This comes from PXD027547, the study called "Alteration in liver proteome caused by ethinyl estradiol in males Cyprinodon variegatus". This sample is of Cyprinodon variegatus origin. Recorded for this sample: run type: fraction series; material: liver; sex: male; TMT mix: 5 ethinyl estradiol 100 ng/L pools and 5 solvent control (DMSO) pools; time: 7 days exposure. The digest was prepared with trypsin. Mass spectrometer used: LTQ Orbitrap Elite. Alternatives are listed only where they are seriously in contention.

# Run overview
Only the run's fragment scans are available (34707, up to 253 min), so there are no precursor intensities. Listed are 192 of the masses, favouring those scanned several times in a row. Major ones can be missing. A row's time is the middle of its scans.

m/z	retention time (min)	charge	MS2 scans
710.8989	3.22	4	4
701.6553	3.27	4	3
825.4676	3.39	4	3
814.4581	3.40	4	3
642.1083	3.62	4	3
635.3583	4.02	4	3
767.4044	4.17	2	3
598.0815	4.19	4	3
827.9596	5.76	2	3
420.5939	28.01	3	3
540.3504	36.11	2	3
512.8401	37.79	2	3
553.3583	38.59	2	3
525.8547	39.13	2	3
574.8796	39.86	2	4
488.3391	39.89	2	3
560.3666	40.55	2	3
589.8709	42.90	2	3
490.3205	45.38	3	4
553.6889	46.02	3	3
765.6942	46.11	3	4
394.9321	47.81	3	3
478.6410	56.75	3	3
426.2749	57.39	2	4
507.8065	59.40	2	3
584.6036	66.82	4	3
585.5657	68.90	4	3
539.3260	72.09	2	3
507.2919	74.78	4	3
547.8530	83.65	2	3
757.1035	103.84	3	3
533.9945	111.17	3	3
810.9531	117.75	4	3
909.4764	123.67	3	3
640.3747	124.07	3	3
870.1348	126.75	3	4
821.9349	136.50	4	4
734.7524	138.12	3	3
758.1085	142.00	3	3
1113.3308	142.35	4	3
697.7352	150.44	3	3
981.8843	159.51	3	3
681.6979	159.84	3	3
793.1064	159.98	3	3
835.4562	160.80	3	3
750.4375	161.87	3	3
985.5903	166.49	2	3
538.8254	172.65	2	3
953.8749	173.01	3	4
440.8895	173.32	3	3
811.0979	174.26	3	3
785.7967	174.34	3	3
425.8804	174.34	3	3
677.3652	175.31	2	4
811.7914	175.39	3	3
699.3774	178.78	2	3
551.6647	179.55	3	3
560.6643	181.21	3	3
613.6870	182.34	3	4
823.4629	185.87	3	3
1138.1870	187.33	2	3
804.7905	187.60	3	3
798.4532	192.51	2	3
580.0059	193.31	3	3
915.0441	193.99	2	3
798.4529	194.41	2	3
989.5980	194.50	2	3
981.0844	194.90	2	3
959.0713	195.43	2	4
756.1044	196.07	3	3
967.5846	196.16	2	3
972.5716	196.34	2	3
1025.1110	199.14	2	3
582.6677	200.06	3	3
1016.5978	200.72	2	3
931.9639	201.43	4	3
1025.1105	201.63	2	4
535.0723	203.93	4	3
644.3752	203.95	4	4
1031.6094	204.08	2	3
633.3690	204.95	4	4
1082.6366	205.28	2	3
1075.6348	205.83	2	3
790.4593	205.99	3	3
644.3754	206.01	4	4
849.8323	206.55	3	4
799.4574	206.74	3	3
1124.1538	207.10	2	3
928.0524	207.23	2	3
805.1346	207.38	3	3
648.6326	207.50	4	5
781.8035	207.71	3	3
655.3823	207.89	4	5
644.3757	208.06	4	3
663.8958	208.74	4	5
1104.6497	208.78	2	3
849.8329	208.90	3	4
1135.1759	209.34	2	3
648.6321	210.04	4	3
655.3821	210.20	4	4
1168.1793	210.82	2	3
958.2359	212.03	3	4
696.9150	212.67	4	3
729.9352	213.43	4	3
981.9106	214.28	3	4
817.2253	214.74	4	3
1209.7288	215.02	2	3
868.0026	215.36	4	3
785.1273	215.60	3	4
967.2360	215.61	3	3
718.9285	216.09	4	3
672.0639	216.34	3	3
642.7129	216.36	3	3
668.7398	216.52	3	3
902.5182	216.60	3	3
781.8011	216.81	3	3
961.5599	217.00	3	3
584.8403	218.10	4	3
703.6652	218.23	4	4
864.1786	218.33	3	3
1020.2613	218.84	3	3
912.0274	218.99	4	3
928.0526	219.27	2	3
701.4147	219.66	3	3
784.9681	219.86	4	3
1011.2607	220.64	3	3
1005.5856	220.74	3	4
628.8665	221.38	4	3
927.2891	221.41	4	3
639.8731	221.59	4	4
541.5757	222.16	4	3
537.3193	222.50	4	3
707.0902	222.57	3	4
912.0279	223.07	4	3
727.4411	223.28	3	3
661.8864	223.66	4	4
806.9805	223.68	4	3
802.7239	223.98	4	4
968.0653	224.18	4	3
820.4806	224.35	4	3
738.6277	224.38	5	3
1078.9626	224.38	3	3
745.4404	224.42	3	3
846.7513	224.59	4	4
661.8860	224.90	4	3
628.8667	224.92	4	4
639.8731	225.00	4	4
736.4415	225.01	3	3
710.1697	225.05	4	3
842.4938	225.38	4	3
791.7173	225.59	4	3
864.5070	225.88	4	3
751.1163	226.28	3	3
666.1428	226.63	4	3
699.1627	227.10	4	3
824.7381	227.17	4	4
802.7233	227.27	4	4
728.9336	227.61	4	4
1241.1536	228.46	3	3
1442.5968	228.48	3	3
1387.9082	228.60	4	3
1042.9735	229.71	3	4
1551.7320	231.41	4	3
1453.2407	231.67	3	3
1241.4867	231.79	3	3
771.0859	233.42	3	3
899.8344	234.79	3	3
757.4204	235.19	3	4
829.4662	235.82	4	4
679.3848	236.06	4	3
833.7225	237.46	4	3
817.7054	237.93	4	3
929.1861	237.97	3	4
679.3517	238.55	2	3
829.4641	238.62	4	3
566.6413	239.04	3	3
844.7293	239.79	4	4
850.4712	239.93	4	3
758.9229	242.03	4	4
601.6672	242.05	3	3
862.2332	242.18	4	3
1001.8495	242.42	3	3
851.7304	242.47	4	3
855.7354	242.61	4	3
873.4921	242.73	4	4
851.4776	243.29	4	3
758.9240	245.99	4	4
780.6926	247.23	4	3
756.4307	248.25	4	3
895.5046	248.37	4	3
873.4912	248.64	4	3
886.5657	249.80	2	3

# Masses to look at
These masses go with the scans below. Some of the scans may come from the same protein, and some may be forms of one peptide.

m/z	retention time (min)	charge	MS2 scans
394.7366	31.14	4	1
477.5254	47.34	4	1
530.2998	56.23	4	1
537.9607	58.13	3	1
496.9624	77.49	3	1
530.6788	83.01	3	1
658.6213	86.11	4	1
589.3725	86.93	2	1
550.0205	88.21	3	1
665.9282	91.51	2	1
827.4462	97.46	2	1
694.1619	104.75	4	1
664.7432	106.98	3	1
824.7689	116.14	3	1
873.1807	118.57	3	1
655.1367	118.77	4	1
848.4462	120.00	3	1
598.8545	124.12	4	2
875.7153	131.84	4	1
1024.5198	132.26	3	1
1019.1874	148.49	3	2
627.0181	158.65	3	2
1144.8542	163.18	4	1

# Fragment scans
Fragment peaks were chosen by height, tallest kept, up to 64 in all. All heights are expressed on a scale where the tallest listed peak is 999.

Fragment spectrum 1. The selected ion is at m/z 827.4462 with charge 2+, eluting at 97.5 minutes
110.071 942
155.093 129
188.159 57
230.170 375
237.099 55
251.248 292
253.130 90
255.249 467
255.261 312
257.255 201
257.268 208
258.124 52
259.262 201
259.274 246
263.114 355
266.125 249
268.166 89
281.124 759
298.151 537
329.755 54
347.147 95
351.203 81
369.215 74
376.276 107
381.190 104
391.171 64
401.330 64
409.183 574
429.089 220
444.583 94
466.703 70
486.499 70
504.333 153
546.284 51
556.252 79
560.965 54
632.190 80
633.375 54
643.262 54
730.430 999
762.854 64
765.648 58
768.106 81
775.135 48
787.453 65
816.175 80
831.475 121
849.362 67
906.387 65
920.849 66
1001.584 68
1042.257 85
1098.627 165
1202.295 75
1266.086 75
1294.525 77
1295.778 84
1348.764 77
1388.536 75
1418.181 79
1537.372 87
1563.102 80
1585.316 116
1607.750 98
Best candidate: [+42.0106]-THQFPGLTPEQK[+229.1629] [very high]
Peak annotations:
730.43,y4
110.07,H immonium
281.12,b2
409.18,b3
230.17,intact tag
263.11,b2-H2O
266.13,int(HQ)
1098.63,y8
504.33,y2
831.48,y5
376.28,y1
381.19,a3
253.13,a2
268.17,int(PGL)
556.25,b4
369.22,int(PGLT)
1001.58,y7
391.17,b3-H2O
633.38,y3

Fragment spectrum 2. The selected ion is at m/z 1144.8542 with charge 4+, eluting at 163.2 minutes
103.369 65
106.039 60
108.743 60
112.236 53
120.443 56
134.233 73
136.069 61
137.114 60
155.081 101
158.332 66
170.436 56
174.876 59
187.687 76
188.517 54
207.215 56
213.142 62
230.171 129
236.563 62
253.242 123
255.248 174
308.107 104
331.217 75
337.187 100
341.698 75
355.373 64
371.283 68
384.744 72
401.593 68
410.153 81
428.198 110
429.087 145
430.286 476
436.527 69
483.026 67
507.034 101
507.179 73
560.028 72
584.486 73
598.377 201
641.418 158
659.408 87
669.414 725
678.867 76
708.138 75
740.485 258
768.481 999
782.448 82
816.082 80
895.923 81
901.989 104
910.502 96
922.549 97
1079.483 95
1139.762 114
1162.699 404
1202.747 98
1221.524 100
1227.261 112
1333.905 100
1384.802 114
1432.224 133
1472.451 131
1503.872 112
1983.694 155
Best candidate: [+229.1629]-TVPAAVPGIC[+57.0215]FLSGGQSEEEASLNLNAMNQVPLHRPWK[+229.1629] [high]
Peak annotations:
768.48,b6
669.41,b5
430.29,b2
1162.70,y7
740.49,a6
598.38,b4
641.42,a5
230.17,intact tag
1503.87,y10
428.20,int(PGIC[+57.0215])
308.11,int(C[+57.0215]F)
901.99,y13-NH3 2+
155.08,int(PG)
922.55,b8
910.50,y13 2+
659.41,y3
331.22,b1

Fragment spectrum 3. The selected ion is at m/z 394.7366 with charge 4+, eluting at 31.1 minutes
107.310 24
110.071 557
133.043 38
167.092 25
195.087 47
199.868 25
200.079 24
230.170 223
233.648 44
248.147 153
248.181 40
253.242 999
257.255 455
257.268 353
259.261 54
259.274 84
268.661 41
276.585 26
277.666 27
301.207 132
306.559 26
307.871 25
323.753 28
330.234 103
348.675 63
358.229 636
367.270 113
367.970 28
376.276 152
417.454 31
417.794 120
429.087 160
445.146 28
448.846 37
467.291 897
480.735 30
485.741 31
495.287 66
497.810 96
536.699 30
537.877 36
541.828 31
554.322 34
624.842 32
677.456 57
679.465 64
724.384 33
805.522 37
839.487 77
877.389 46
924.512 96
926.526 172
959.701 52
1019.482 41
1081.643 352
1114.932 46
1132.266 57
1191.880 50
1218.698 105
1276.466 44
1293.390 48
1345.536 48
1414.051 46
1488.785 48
Best candidate: [+229.1629]-AGHSC[+57.0215]TK[+229.1629]K[+229.1629] [very high]
Peak annotations:
467.29,a3
358.23,b2
110.07,H immonium
1081.64,y5
230.17,intact tag
248.15,b3 2+
376.28,y1
301.21,b1
417.79,y3 2+
367.27,y2 2+
1218.70,y6
330.23,a2
497.81,y4 2+
495.29,b3
195.09,int(GH)
133.04,C(cam) immonium
167.09,int(GH-CO)

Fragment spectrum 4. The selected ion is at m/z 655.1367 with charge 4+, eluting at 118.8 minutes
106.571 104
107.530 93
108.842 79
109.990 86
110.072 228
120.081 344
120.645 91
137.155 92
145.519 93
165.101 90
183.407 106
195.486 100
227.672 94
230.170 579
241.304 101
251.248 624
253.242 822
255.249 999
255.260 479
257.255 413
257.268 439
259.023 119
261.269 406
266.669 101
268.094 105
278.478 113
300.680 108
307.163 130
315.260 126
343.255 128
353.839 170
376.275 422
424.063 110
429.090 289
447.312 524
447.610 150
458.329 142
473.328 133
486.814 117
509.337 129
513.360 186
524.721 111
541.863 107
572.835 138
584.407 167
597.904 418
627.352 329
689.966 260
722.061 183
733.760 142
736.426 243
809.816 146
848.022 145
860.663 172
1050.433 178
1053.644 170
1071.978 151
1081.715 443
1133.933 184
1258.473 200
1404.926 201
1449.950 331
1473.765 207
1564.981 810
Best candidate: [+229.1629]-IVAPGK[+229.1629]GILAADESTGTMAK[+229.1629] [very high]
Peak annotations:
1564.98,b12
230.17,intact tag
447.31,y2
1081.72,b7
376.28,y1
597.90,b8 2+
1449.95,b11
689.97,b10 2+
736.43,y5
513.36,b3
343.26,b1
315.26,a1

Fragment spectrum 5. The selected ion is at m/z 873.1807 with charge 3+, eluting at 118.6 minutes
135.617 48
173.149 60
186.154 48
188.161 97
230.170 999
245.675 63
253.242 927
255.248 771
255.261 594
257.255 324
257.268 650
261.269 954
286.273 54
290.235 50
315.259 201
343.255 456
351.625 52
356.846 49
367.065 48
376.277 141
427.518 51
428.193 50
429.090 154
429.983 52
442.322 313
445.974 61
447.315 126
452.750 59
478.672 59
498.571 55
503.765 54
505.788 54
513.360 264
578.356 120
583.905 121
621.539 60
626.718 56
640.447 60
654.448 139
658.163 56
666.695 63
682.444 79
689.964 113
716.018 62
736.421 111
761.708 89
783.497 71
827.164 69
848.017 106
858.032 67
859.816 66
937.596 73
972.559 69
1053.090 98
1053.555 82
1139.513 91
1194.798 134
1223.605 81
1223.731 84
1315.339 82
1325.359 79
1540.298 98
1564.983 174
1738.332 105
The same neutral mass as scan 4, at another charge and at about the same time. The peaks in common include that scan's b1, b3, b10 2+, b12, y1, y2 and y5.
Best candidate: [+229.1629]-IVAPGK[+229.1629]GILAADESTGTMAK[+229.1629] [very high]
Peak annotations:
230.17,intact tag
343.26,b1
442.32,b2
513.36,b3
315.26,a1
1564.98,b12
376.28,y1
654.45,b9 2+
1194.80,b8
447.32,y2
578.36,y3
689.96,b10 2+
736.42,y5
1053.09,y17 2+
1053.56,y8
682.44,int(PGK[+229.1629]GI)

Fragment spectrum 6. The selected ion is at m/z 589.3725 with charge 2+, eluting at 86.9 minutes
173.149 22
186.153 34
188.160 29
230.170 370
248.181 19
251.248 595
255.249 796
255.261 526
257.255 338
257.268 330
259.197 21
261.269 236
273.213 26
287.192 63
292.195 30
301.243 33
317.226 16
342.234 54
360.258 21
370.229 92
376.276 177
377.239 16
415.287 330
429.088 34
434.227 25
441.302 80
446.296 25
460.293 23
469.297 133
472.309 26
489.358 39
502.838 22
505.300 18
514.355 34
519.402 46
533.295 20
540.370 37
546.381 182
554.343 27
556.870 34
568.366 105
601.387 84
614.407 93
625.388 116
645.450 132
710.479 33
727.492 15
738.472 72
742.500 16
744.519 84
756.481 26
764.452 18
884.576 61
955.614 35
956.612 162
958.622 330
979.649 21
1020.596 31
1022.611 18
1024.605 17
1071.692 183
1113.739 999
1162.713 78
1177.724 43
Best candidate: [+229.1629]-GM[+15.9949]VVGIK[+229.1629] [high]
Peak annotations:
230.17,intact tag
546.38,y3
376.28,y1
469.30,b3-CH4SO
645.45,y4
625.39,b5-CH4SO
568.37,b4-CH4SO
370.23,b2-CH4SO
744.52,y5
738.47,b6-CH4SO
287.19,b1
489.36,y2
434.23,b2
259.20,a1
533.30,b3
505.30,a3
727.49,y5-NH3

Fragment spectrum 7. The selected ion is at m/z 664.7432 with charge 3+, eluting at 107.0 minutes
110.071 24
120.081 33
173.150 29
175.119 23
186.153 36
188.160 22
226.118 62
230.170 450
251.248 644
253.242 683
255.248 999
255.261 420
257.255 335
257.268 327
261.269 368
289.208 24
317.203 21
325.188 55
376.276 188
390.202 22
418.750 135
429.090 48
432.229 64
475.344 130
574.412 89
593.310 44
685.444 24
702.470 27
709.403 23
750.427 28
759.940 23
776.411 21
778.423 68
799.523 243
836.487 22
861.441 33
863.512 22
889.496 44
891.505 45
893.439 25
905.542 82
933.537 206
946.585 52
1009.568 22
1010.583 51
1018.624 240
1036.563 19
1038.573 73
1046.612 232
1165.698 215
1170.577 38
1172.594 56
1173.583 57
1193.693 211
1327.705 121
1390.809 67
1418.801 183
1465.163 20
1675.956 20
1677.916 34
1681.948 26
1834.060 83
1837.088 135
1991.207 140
Best candidate: [+229.1629]-SDSGK[+229.1629]LFPQVVK[+229.1629] [very high]
Peak annotations:
230.17,intact tag
799.52,y5
1018.62,a6
1046.61,b6
1165.70,a7
1193.69,b7
933.54,b5
376.28,y1
1418.80,b9
475.34,y2
574.41,y3
905.54,a5
1390.81,a9
432.23,b2
325.19,int(PQV)
946.59,y6
120.08,F immonium
750.43,b10-H2O 2+
702.47,y4
685.44,y4-NH3
289.21,a1
317.20,b1

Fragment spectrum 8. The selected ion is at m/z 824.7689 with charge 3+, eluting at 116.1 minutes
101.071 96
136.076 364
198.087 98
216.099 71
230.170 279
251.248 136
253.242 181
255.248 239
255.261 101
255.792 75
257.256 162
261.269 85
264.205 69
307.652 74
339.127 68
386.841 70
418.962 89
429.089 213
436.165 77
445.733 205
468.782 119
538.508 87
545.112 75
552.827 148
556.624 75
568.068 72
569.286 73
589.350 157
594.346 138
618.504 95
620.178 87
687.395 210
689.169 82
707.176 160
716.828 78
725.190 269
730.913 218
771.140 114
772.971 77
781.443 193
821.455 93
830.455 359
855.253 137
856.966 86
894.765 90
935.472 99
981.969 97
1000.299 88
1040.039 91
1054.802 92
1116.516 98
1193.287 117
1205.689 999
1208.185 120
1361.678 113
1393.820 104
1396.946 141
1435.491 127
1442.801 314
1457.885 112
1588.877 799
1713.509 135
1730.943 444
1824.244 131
Best candidate: [+229.1629]-GEYK[+229.1629]PATPASQAAMQSLYT [moderate]
Peak annotations:
1205.69,b7
1588.88,b11
1730.94,b13
136.08,Y immonium
830.46,b12 2+
1442.80,b10-H2O
230.17,intact tag
730.91,b10 2+
687.40,b9 2+
552.83,b6 2+
594.35,b7-H2O 2+
468.78,b4 2+
198.09,int(SQ-H2O)
101.07,Q immonium
821.46,b12-H2O 2+
856.97,b13-H2O 2+
216.10,int(SQ)

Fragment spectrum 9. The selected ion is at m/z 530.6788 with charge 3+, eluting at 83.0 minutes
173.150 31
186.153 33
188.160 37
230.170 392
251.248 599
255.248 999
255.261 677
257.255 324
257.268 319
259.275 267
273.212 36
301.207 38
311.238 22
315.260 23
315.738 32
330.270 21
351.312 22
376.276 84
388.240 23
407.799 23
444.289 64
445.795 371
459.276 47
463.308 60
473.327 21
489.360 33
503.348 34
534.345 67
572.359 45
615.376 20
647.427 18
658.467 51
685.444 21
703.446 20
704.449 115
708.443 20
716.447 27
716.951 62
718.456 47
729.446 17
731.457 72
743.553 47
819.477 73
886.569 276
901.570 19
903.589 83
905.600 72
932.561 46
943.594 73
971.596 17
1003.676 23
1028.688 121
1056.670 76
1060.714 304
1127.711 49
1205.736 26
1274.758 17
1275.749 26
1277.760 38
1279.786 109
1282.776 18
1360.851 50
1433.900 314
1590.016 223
Best candidate: [+229.1629]-AK[+229.1629]IN[+0.9840]GLASK[+229.1629] [very high]
Peak annotations:
230.17,intact tag
886.57,b4
1590.02,p
704.45,y5
376.28,y1
943.59,b5
819.48,y6
534.35,y3
463.31,y2
658.47,b2
1127.71,b7
743.55,a3
932.56,y7
301.21,b1
273.21,a1
647.43,y4

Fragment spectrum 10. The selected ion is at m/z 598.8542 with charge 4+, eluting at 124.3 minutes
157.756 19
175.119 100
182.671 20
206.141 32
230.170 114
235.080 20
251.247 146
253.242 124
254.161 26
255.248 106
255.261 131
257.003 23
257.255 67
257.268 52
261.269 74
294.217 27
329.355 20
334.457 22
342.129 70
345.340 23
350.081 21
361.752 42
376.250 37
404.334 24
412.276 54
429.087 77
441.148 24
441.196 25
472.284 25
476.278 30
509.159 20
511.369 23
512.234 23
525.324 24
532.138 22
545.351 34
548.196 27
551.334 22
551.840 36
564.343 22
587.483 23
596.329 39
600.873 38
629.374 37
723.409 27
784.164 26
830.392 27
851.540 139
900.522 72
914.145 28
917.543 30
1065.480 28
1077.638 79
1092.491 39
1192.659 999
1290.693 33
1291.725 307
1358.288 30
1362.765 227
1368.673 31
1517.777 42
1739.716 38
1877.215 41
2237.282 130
Best candidate: [+229.1629]-K[+229.1629]YTPEDVAIATVTTLRR [very high]
Peak annotations:
1192.66,b6
1291.73,b7
1362.77,b8
851.54,b3
230.17,intact tag
175.12,y1
1077.64,b5
900.52,y8-NH3
342.13,int(PED)
600.87,y11 2+
629.37,y5-NH3
545.35,y4
917.54,y8
294.22,b1 2+
472.28,int(TTLR)
441.20,int(PEDV)
512.23,int(PEDVA)
551.33,y10 2+

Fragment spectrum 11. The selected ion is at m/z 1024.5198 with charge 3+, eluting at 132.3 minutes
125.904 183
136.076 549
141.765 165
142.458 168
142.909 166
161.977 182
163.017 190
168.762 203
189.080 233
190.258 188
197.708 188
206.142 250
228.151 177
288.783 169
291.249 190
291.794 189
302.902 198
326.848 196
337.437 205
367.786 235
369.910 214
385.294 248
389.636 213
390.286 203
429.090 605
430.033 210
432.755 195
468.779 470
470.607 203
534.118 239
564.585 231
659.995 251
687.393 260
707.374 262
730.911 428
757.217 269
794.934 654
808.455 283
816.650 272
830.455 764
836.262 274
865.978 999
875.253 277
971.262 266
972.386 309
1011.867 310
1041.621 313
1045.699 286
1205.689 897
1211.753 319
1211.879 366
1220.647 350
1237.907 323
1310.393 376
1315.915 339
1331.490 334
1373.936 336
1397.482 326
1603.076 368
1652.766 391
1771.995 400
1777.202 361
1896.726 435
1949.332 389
Best candidate: [+229.1629]-GEYK[+229.1629]PATPASQAAM[+15.9949]QSLYTASYVY [high]
Peak annotations:
865.98,b13 2+
1205.69,b7
830.46,b12 2+
794.93,b11 2+
136.08,Y immonium
468.78,b4 2+
730.91,b10 2+
687.39,b9 2+

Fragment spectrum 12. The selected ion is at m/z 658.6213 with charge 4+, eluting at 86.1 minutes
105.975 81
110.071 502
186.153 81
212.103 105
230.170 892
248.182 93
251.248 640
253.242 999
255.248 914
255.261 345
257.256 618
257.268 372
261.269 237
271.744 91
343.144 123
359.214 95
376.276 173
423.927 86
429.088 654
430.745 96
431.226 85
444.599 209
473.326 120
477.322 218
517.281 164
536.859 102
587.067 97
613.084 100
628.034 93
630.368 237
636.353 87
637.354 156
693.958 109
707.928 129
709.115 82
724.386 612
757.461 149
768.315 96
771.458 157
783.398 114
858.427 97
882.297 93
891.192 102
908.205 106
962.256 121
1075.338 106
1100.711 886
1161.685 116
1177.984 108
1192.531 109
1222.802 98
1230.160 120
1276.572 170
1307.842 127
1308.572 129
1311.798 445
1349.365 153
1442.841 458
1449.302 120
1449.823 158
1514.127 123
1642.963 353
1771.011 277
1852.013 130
Best candidate: [+229.1629]-EGTLLK[+229.1629]PNMVTAGHSC[+57.0215]TK[+229.1629] [very high]
Peak annotations:
230.17,intact tag
1100.71,b6
724.39,y4
110.07,H immonium
1442.84,b9
1311.80,b8
1642.96,b11
1771.01,b13
630.37,b4
477.32,y2
376.28,y1
517.28,b3
771.46,b10 2+
637.35,y3
343.14,int(PNM)
359.21,b1
431.23,y5 2+

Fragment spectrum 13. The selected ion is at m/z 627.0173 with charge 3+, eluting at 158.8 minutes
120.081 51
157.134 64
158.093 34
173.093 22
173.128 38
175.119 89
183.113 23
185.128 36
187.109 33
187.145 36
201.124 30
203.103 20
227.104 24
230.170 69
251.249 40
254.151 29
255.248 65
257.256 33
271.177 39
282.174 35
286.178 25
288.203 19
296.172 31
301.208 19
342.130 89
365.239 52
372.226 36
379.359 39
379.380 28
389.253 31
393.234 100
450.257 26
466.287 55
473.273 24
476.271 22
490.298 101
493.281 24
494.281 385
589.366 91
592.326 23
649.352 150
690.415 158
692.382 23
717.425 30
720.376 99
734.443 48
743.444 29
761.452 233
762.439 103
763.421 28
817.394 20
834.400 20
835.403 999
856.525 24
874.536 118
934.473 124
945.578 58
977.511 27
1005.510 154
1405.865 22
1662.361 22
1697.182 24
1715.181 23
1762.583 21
Best candidate: [+229.1629]-YTPEDVAIATVTTLR [very high]
Peak annotations:
835.40,b5
494.28,b2
761.45,y7
690.42,y6
1005.51,b7
934.47,b6
874.54,y8
490.30,y4
393.23,b1
720.38,b4
589.37,y5
342.13,int(PED)
175.12,y1
230.17,intact tag
157.13,int(AI-CO)
945.58,y9
466.29,a2
365.24,a1
271.18,y2-NH3
173.13,int(TV-CO)
185.13,int(AI)
372.23,y3-NH3
158.09,y1-NH3
389.25,y3
201.12,int(TV)
743.44,y7-H2O
977.51,a7
286.18,y5-H2O 2+
227.10,int(PE)
473.27,y4-NH3
856.53,y8-H2O
692.38,a4
183.11,int(TV-H2O)
476.27,b2-H2O
173.09,int(AT)
817.39,b5-H2O
203.10,int(TT)
288.20,y2

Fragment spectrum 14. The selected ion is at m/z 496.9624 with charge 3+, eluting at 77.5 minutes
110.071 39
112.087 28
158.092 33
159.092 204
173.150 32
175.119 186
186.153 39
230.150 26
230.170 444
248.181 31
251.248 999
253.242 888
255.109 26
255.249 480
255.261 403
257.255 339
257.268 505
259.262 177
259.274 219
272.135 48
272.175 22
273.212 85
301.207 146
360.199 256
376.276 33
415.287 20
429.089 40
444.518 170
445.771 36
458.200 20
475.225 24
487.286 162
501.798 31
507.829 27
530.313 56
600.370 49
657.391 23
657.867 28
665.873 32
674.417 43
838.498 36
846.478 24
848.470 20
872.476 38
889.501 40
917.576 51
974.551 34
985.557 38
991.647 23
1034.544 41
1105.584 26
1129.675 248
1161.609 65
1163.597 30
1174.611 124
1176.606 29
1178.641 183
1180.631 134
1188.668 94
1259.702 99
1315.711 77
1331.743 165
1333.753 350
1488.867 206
Best candidate: [+229.1629]-AWLGK[+229.1629]DANR [very high]
Peak annotations:
230.17,intact tag
360.20,y3
1129.68,b6
1488.87,p
159.09,W immonium
175.12,y1
487.29,b2
301.21,b1
1188.67,y8
273.21,a1
530.31,int(GK[+229.1629]D)
600.37,b3
272.14,y2-NH3
889.50,y6
985.56,y7-NH3
872.48,y6-NH3
158.09,y1-NH3
501.80,y7 2+
112.09,R-NH3 immonium
507.83,b5 2+
475.23,y4
657.39,b4
458.20,y4-NH3

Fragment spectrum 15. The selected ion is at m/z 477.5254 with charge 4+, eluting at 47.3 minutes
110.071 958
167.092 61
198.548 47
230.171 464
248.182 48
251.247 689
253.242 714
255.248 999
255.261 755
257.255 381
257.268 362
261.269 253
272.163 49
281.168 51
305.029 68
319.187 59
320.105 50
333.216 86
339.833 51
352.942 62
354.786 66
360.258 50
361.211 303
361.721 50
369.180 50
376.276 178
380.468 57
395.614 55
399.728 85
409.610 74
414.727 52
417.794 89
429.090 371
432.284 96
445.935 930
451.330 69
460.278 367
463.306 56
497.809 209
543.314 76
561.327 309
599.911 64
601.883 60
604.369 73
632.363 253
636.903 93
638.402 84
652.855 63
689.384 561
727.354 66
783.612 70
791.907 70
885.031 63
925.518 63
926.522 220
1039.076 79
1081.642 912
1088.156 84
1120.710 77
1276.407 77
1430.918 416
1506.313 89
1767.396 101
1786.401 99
Relative to scan 3, this peptide measures about 331.16 Da heavier. Recurring here: scan 3's y1, y3 2+, y4 2+ and y5. Shifted by that mass: that scan's b1 to 632.36 (b4 here), b2 to 689.38 (b5 here).
Best candidate: [+229.1629]-MVTAGHSC[+57.0215]TK[+229.1629]K[+229.1629] [very high]
Peak annotations:
110.07,H immonium
1081.64,y5
689.38,b5
230.17,intact tag
460.28,b2
561.33,b3
361.21,b1
632.36,b4
497.81,y4 2+
376.28,y1
432.28,a2
417.79,y3 2+
333.22,a1
543.31,b3-H2O
604.37,a4
272.16,int(VTA)

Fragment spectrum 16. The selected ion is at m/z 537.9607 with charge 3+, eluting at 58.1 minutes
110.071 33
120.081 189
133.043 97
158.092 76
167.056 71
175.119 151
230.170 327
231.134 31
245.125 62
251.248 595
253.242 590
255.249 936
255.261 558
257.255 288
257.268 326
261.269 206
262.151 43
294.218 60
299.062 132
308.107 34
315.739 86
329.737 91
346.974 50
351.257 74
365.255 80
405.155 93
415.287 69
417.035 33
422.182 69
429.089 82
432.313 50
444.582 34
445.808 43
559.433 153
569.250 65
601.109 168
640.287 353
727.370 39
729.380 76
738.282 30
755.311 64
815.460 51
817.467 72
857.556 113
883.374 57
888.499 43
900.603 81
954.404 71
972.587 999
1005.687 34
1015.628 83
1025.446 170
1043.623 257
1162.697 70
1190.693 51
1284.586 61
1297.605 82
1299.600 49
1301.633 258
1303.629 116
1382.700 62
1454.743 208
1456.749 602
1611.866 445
Best candidate: [+229.1629]-K[+229.1629]AAQDAFC[+57.0215]SR [very high]
Peak annotations:
972.59,b5
1611.87,p
640.29,y5
230.17,intact tag
1043.62,b6
120.08,F immonium
1025.45,y9
559.43,a1
175.12,y1
857.56,b4
133.04,C(cam) immonium
405.16,y3-NH3
329.74,b2 2+
1015.63,a6
365.26,b3 2+
158.09,y1-NH3
954.40,y8
1162.70,a7
422.18,y3
569.25,y4
755.31,y6
245.13,y2-NH3
294.22,b1 2+
883.37,y7
1190.69,b7
262.15,y2
738.28,y6-NH3

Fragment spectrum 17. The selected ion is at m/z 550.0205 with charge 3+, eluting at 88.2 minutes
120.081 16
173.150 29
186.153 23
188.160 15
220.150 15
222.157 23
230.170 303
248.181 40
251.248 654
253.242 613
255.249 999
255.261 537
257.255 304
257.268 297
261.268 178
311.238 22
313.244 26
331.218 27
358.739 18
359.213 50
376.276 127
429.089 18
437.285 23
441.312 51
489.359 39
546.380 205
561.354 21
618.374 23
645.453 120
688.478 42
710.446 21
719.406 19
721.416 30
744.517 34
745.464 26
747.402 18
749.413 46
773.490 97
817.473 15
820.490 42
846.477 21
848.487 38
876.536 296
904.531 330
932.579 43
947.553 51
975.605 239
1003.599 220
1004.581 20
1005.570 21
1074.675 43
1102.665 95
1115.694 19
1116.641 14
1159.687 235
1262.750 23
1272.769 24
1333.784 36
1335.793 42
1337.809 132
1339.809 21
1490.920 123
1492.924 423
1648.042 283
Against scan 6, the neutral mass is about 470.31 Da heavier. The peaks in common include scan 6's y1, y2, y3, y4 and y5. Moved by the same mass: scan 6's b2 to 904.53 (b4 here), b3 to 1003.60 (b5 here).
Best candidate: [+229.1629]-EK[+229.1629]GMVVGIK[+229.1629] [very high]
Peak annotations:
904.53,b4
230.17,intact tag
876.54,a4
1648.04,p
975.61,a5
1159.69,b7
1003.60,b5
546.38,y3
376.28,y1
645.45,y4
773.49,b3
1102.67,b6
359.21,b1
932.58,y7
1074.68,a6
688.48,a2
489.36,y2
744.52,y5
331.22,a1
1272.77,b8
358.74,b2 2+

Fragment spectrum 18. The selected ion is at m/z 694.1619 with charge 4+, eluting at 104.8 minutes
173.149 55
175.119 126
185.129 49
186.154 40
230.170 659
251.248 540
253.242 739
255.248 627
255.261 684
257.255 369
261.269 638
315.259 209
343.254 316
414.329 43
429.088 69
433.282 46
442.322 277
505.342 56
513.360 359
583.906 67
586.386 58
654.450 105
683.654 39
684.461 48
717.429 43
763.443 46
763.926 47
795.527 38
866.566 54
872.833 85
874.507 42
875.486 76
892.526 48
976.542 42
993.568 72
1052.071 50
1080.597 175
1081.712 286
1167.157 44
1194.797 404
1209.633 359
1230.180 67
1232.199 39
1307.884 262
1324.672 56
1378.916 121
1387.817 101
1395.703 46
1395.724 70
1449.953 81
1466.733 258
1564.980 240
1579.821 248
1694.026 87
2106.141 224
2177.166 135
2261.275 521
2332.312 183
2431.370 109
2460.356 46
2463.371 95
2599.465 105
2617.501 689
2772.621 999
Compared with scan 5, this peptide measures about 156.10 Da heavier. Shared peaks include that scan's b1, b2, b3, b8, b9 2+ and b12. Shifted by that mass: scan 5's y5 to 892.53 (y6 here), y8 to 1209.63 (y9 here).
Best candidate: [+229.1629]-IVAPGK[+229.1629]GILAADESTGTMAK[+229.1629]R [very high]
Peak annotations:
230.17,intact tag
2261.28,y18
1194.80,b8
1209.63,y9
513.36,b3
343.25,b1
1081.71,b7
442.32,b2
1307.88,b9
1466.73,y12
1579.82,y13
1564.98,b12
315.26,a1
2332.31,y19
1080.60,y8
175.12,y1
1378.92,b10
2431.37,y20
654.45,b9 2+
2599.47,b20
1694.03,b13
1449.95,b11
875.49,y15 2+
993.57,y7
586.39,y3-NH3
1324.67,y10
185.13,int(LA)
892.53,y6
1395.70,y11
414.33,a2
717.43,y4-NH3
874.51,y6-H2O
976.54,y7-NH3
795.53,int(PGK[+229.1629]GIL)

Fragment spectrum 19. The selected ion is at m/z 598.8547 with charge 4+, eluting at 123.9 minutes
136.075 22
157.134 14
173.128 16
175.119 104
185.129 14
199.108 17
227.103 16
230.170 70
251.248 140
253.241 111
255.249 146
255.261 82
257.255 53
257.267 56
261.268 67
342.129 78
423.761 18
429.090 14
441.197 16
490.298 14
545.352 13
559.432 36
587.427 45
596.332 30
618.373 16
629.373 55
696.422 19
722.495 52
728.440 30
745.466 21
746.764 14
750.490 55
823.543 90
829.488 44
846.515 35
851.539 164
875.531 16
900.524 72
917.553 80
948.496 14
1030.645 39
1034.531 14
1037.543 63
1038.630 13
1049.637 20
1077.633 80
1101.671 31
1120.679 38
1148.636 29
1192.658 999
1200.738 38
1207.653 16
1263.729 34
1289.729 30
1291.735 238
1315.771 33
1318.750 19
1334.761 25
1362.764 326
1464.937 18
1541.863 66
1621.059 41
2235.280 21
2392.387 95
Same precursor as scan 10 and at about the same time. Recurring here: that scan's b3, b5, b6, b7, b8, y1, y4 and y8.
Best candidate: [+229.1629]-K[+229.1629]YTPEDVAIATVTTLRR [very high]
Peak annotations:
1192.66,b6
1362.76,b8
1291.74,b7
851.54,b3
175.12,y1
2392.39,p
823.54,a3
917.55,y8
1077.63,b5
342.13,int(PED)
900.52,y8-NH3
230.17,intact tag
1541.86,y14
750.49,b2
629.37,y5-NH3
722.50,a2
587.43,b1
829.49,y7-NH3
1030.65,y9
1200.74,y11
559.43,a1
846.52,y7
1263.73,a7
1315.77,y12
1101.67,y10
728.44,y6-NH3
136.08,Y immonium
745.47,y6
1049.64,a5
423.76,y7 2+
199.11,int(TP)
441.20,int(PEDV)
227.10,int(PE)
185.13,int(AI)
157.13,int(AI-CO)
545.35,y4

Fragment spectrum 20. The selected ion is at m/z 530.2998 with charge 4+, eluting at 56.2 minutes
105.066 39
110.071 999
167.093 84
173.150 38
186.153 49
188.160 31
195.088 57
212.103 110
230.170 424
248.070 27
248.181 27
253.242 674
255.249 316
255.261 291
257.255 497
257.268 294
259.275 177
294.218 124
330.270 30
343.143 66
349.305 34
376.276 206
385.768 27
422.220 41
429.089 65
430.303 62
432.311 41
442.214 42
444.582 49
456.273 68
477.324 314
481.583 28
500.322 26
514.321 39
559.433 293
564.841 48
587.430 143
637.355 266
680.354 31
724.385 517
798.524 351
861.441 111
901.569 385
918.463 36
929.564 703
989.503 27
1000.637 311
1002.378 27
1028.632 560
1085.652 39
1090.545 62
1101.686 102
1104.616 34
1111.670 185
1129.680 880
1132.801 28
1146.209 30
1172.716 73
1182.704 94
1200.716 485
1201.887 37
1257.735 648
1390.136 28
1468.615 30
Against scan 12, this peptide measures about 513.29 Da lighter. Recurring here: that scan's y1, y2, y3 and y4. Moved by the same mass: that scan's b6 to 587.43 (b1 here), b8 to 798.52 (b3 here), b9 to 929.56 (b4 here), b11 to 1129.68 (b6 here), b13 to 1257.74 (b8 here).
Best candidate: [+229.1629]-K[+229.1629]PNMVTAGHSC[+57.0215]TK[+229.1629] [very high]
Peak annotations:
110.07,H immonium
1129.68,b6
929.56,b4
1257.74,b8
1028.63,b5
724.39,y4
1200.72,b7
230.17,intact tag
901.57,a4
798.52,b3
477.32,y2
1000.64,a5
559.43,a1
637.36,y3
376.28,y1
1111.67,b6-H2O
587.43,b1
294.22,b1 2+
861.44,y5
212.10,int(PN)
1101.69,a6
1182.70,b7-H2O
167.09,int(GH-CO)
1172.72,a7
343.14,int(PNM)
1090.55,y8
195.09,int(GH)
442.21,int(PNMV)
422.22,y5-H2O 2+
918.46,y6
248.07,int(SC[+57.0215])
989.50,y7

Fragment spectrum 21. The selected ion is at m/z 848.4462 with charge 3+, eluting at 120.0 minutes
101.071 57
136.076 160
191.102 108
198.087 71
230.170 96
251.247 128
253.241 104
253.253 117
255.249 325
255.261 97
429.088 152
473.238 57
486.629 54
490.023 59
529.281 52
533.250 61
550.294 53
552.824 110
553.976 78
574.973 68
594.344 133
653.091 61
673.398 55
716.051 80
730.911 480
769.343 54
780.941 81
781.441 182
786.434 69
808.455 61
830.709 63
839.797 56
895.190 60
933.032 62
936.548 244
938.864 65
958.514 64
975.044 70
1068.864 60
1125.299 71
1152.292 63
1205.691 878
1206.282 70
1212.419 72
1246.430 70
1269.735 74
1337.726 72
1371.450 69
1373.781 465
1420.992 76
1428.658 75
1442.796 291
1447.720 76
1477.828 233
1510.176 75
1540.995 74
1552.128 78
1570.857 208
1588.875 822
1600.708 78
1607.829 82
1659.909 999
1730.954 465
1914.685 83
Best candidate: [+229.1629]-GEYK[+229.1629]PATPASQAAMQSLYTA [high]
Peak annotations:
1659.91,b12
1205.69,b7
1588.88,b11
730.91,b10 2+
1730.95,b13
1373.78,b9
1442.80,b10-H2O
936.55,b4
1570.86,b11-H2O
136.08,Y immonium
594.34,b7-H2O 2+
552.82,b6 2+
191.10,y2
230.17,intact tag
786.43,b11-NH3 2+
101.07,Q immonium

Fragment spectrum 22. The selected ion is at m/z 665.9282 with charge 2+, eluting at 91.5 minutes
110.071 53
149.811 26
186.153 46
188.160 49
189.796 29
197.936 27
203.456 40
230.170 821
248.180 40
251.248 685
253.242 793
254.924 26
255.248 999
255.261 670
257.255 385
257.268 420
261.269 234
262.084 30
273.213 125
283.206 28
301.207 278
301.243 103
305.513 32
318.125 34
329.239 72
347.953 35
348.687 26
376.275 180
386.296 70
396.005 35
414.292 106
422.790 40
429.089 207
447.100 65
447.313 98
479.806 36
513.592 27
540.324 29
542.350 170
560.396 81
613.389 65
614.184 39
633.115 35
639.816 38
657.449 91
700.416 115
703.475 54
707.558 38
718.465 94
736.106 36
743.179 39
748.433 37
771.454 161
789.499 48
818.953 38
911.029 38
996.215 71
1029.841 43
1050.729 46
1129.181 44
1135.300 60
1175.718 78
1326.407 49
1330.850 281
Best candidate: [+229.1629]-ALQASALK[+229.1629]A [very high]
Peak annotations:
230.17,intact tag
1330.85,p
301.21,b1
542.35,b3
771.45,b6
273.21,a1
700.42,b5
414.29,b2
447.31,y2
718.47,y5
560.40,y3
386.30,a2
613.39,b4
789.50,y6

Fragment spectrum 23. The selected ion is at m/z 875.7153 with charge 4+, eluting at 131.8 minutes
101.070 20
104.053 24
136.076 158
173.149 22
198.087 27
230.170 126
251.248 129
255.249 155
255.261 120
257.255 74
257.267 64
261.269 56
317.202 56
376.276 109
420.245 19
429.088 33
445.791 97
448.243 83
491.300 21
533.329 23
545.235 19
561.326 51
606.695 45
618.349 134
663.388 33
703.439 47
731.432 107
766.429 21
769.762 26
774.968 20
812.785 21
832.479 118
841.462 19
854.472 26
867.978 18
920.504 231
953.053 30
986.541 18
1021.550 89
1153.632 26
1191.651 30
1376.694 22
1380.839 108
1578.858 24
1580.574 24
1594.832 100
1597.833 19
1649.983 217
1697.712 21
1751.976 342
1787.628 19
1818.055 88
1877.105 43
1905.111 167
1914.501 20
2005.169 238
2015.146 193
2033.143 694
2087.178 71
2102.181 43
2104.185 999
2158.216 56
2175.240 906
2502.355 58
Best candidate: [+229.1629]-SK[+229.1629]GEYK[+229.1629]PATPASQAAMQSLYTASYVY [high]
Peak annotations:
2104.19,b14
2175.24,b15
2033.14,b13
2005.17,a13
1649.98,b9
2015.15,b13-H2O
1905.11,b12
136.08,Y immonium
230.17,intact tag
1380.84,b6
1818.06,b11
2087.18,b14-NH3
317.20,b1
2158.22,b15-NH3
606.70,b11 3+
1877.11,a12
953.05,b12 2+
1153.63,b16 2+
104.05,M immonium
1376.69,y23-NH3 2+
774.97,b8 2+
101.07,Q immonium

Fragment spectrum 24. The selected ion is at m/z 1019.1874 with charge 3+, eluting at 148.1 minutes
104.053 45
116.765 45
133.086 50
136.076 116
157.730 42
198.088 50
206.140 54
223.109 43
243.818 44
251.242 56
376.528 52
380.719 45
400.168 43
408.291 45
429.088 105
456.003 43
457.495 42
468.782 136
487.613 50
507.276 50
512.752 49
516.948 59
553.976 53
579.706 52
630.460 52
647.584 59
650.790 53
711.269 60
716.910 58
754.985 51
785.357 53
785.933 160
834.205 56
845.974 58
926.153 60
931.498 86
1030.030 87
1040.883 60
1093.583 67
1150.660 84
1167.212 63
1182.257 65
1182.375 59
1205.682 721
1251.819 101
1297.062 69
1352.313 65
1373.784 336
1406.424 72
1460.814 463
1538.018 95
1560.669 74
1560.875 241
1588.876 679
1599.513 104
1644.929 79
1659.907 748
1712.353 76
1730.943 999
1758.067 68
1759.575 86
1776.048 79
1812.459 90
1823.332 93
Compared with scan 23, the neutral mass is about 444.29 Da lighter. Shifted by that mass: that scan's b9 to 1205.68 (b7 here), b11 to 1373.78 (b9 here), b12 to 1460.81 (b10 here), b13 to 1588.88 (b11 here), b14 to 1659.91 (b12 here).
Best candidate: [+229.1629]-GEYK[+229.1629]PATPASQAAMQSLYTASYVY [high]
Peak annotations:
1730.94,b13
1659.91,b12
1205.68,b7
1588.88,b11
1460.81,b10
1373.78,b9
1560.88,a11
785.93,b11-H2O 2+
468.78,b4 2+
136.08,Y immonium
1030.03,b16-H2O 2+
931.50,b14 2+
104.05,M immonium

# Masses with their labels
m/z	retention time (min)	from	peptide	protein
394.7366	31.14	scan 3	[+229.1629]-AGHSC[+57.0215]TK[+229.1629]K[+229.1629]	Fructose-bisphosphate aldolase (A0A3Q2GRH8)
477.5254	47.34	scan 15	[+229.1629]-MVTAGHSC[+57.0215]TK[+229.1629]K[+229.1629]	Fructose-bisphosphate aldolase (A0A3Q2GRH8)
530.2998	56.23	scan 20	[+229.1629]-K[+229.1629]PNMVTAGHSC[+57.0215]TK[+229.1629]	Fructose-bisphosphate aldolase (A0A3Q2GRH8)
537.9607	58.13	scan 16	[+229.1629]-K[+229.1629]AAQDAFC[+57.0215]SR	Fructose-bisphosphate aldolase (A0A3Q2GRH8)
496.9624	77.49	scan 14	[+229.1629]-AWLGK[+229.1629]DANR	Fructose-bisphosphate aldolase (A0A3Q2GRH8)
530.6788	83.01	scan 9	[+229.1629]-AK[+229.1629]IN[+0.9840]GLASK[+229.1629]	Fructose-bisphosphate aldolase (A0A3Q2GRH8)
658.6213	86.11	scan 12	[+229.1629]-EGTLLK[+229.1629]PNMVTAGHSC[+57.0215]TK[+229.1629]	Fructose-bisphosphate aldolase (A0A3Q2GRH8)
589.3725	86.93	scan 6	[+229.1629]-GM[+15.9949]VVGIK[+229.1629]	Fructose-bisphosphate aldolase (A0A3Q2GRH8)
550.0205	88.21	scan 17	[+229.1629]-EK[+229.1629]GMVVGIK[+229.1629]	Fructose-bisphosphate aldolase (A0A3Q2GRH8)
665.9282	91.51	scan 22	[+229.1629]-ALQASALK[+229.1629]A	a variant or close relative of Fructose-bisphosphate aldolase (A0A3Q2GRH8)
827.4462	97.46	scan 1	[+42.0106]-THQFPGLTPEQK[+229.1629]	Fructose-bisphosphate aldolase (A0A3Q2GRH8)
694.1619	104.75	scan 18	[+229.1629]-IVAPGK[+229.1629]GILAADESTGTMAK[+229.1629]R	Fructose-bisphosphate aldolase (A0A3Q2GRH8)
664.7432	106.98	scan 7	[+229.1629]-SDSGK[+229.1629]LFPQVVK[+229.1629]	Fructose-bisphosphate aldolase (A0A3Q2GRH8)
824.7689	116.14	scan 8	[+229.1629]-GEYK[+229.1629]PATPASQAAMQSLYT (uncertain)	Fructose-bisphosphate aldolase (A0A3Q2GRH8), if the peptide is right
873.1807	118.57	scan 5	[+229.1629]-IVAPGK[+229.1629]GILAADESTGTMAK[+229.1629]	Fructose-bisphosphate aldolase (A0A3Q2GRH8)
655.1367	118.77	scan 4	[+229.1629]-IVAPGK[+229.1629]GILAADESTGTMAK[+229.1629]	Fructose-bisphosphate aldolase (A0A3Q2GRH8)
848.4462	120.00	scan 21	[+229.1629]-GEYK[+229.1629]PATPASQAAMQSLYTA	Fructose-bisphosphate aldolase (A0A3Q2GRH8)
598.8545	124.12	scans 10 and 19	[+229.1629]-K[+229.1629]YTPEDVAIATVTTLRR	Fructose-bisphosphate aldolase (A0A3Q2GRH8)
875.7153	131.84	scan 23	[+229.1629]-SK[+229.1629]GEYK[+229.1629]PATPASQAAMQSLYTASYVY	Fructose-bisphosphate aldolase (A0A3Q2GRH8)
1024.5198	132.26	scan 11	[+229.1629]-GEYK[+229.1629]PATPASQAAM[+15.9949]QSLYTASYVY	Fructose-bisphosphate aldolase (A0A3Q2GRH8)
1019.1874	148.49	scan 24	[+229.1629]-GEYK[+229.1629]PATPASQAAMQSLYTASYVY	Fructose-bisphosphate aldolase (A0A3Q2GRH8)
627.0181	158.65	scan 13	[+229.1629]-YTPEDVAIATVTTLR	Fructose-bisphosphate aldolase (A0A3Q2GRH8)
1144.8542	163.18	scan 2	[+229.1629]-TVPAAVPGIC[+57.0215]FLSGGQSEEEASLNLNAMNQVPLHRPWK[+229.1629]	Fructose-bisphosphate aldolase (A0A3Q2GRH8)

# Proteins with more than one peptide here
- Scans 1, 2, 3, 4, 5, 6, 7, 9, 10, 11, 12, 13, 14, 15, 16, 17, 18, 19, 20, 21, 22, 23 and 24: 20 peptides of Fructose-bisphosphate aldolase (A0A3Q2GRH8) or of its close relatives. Scan 8 may belong here too.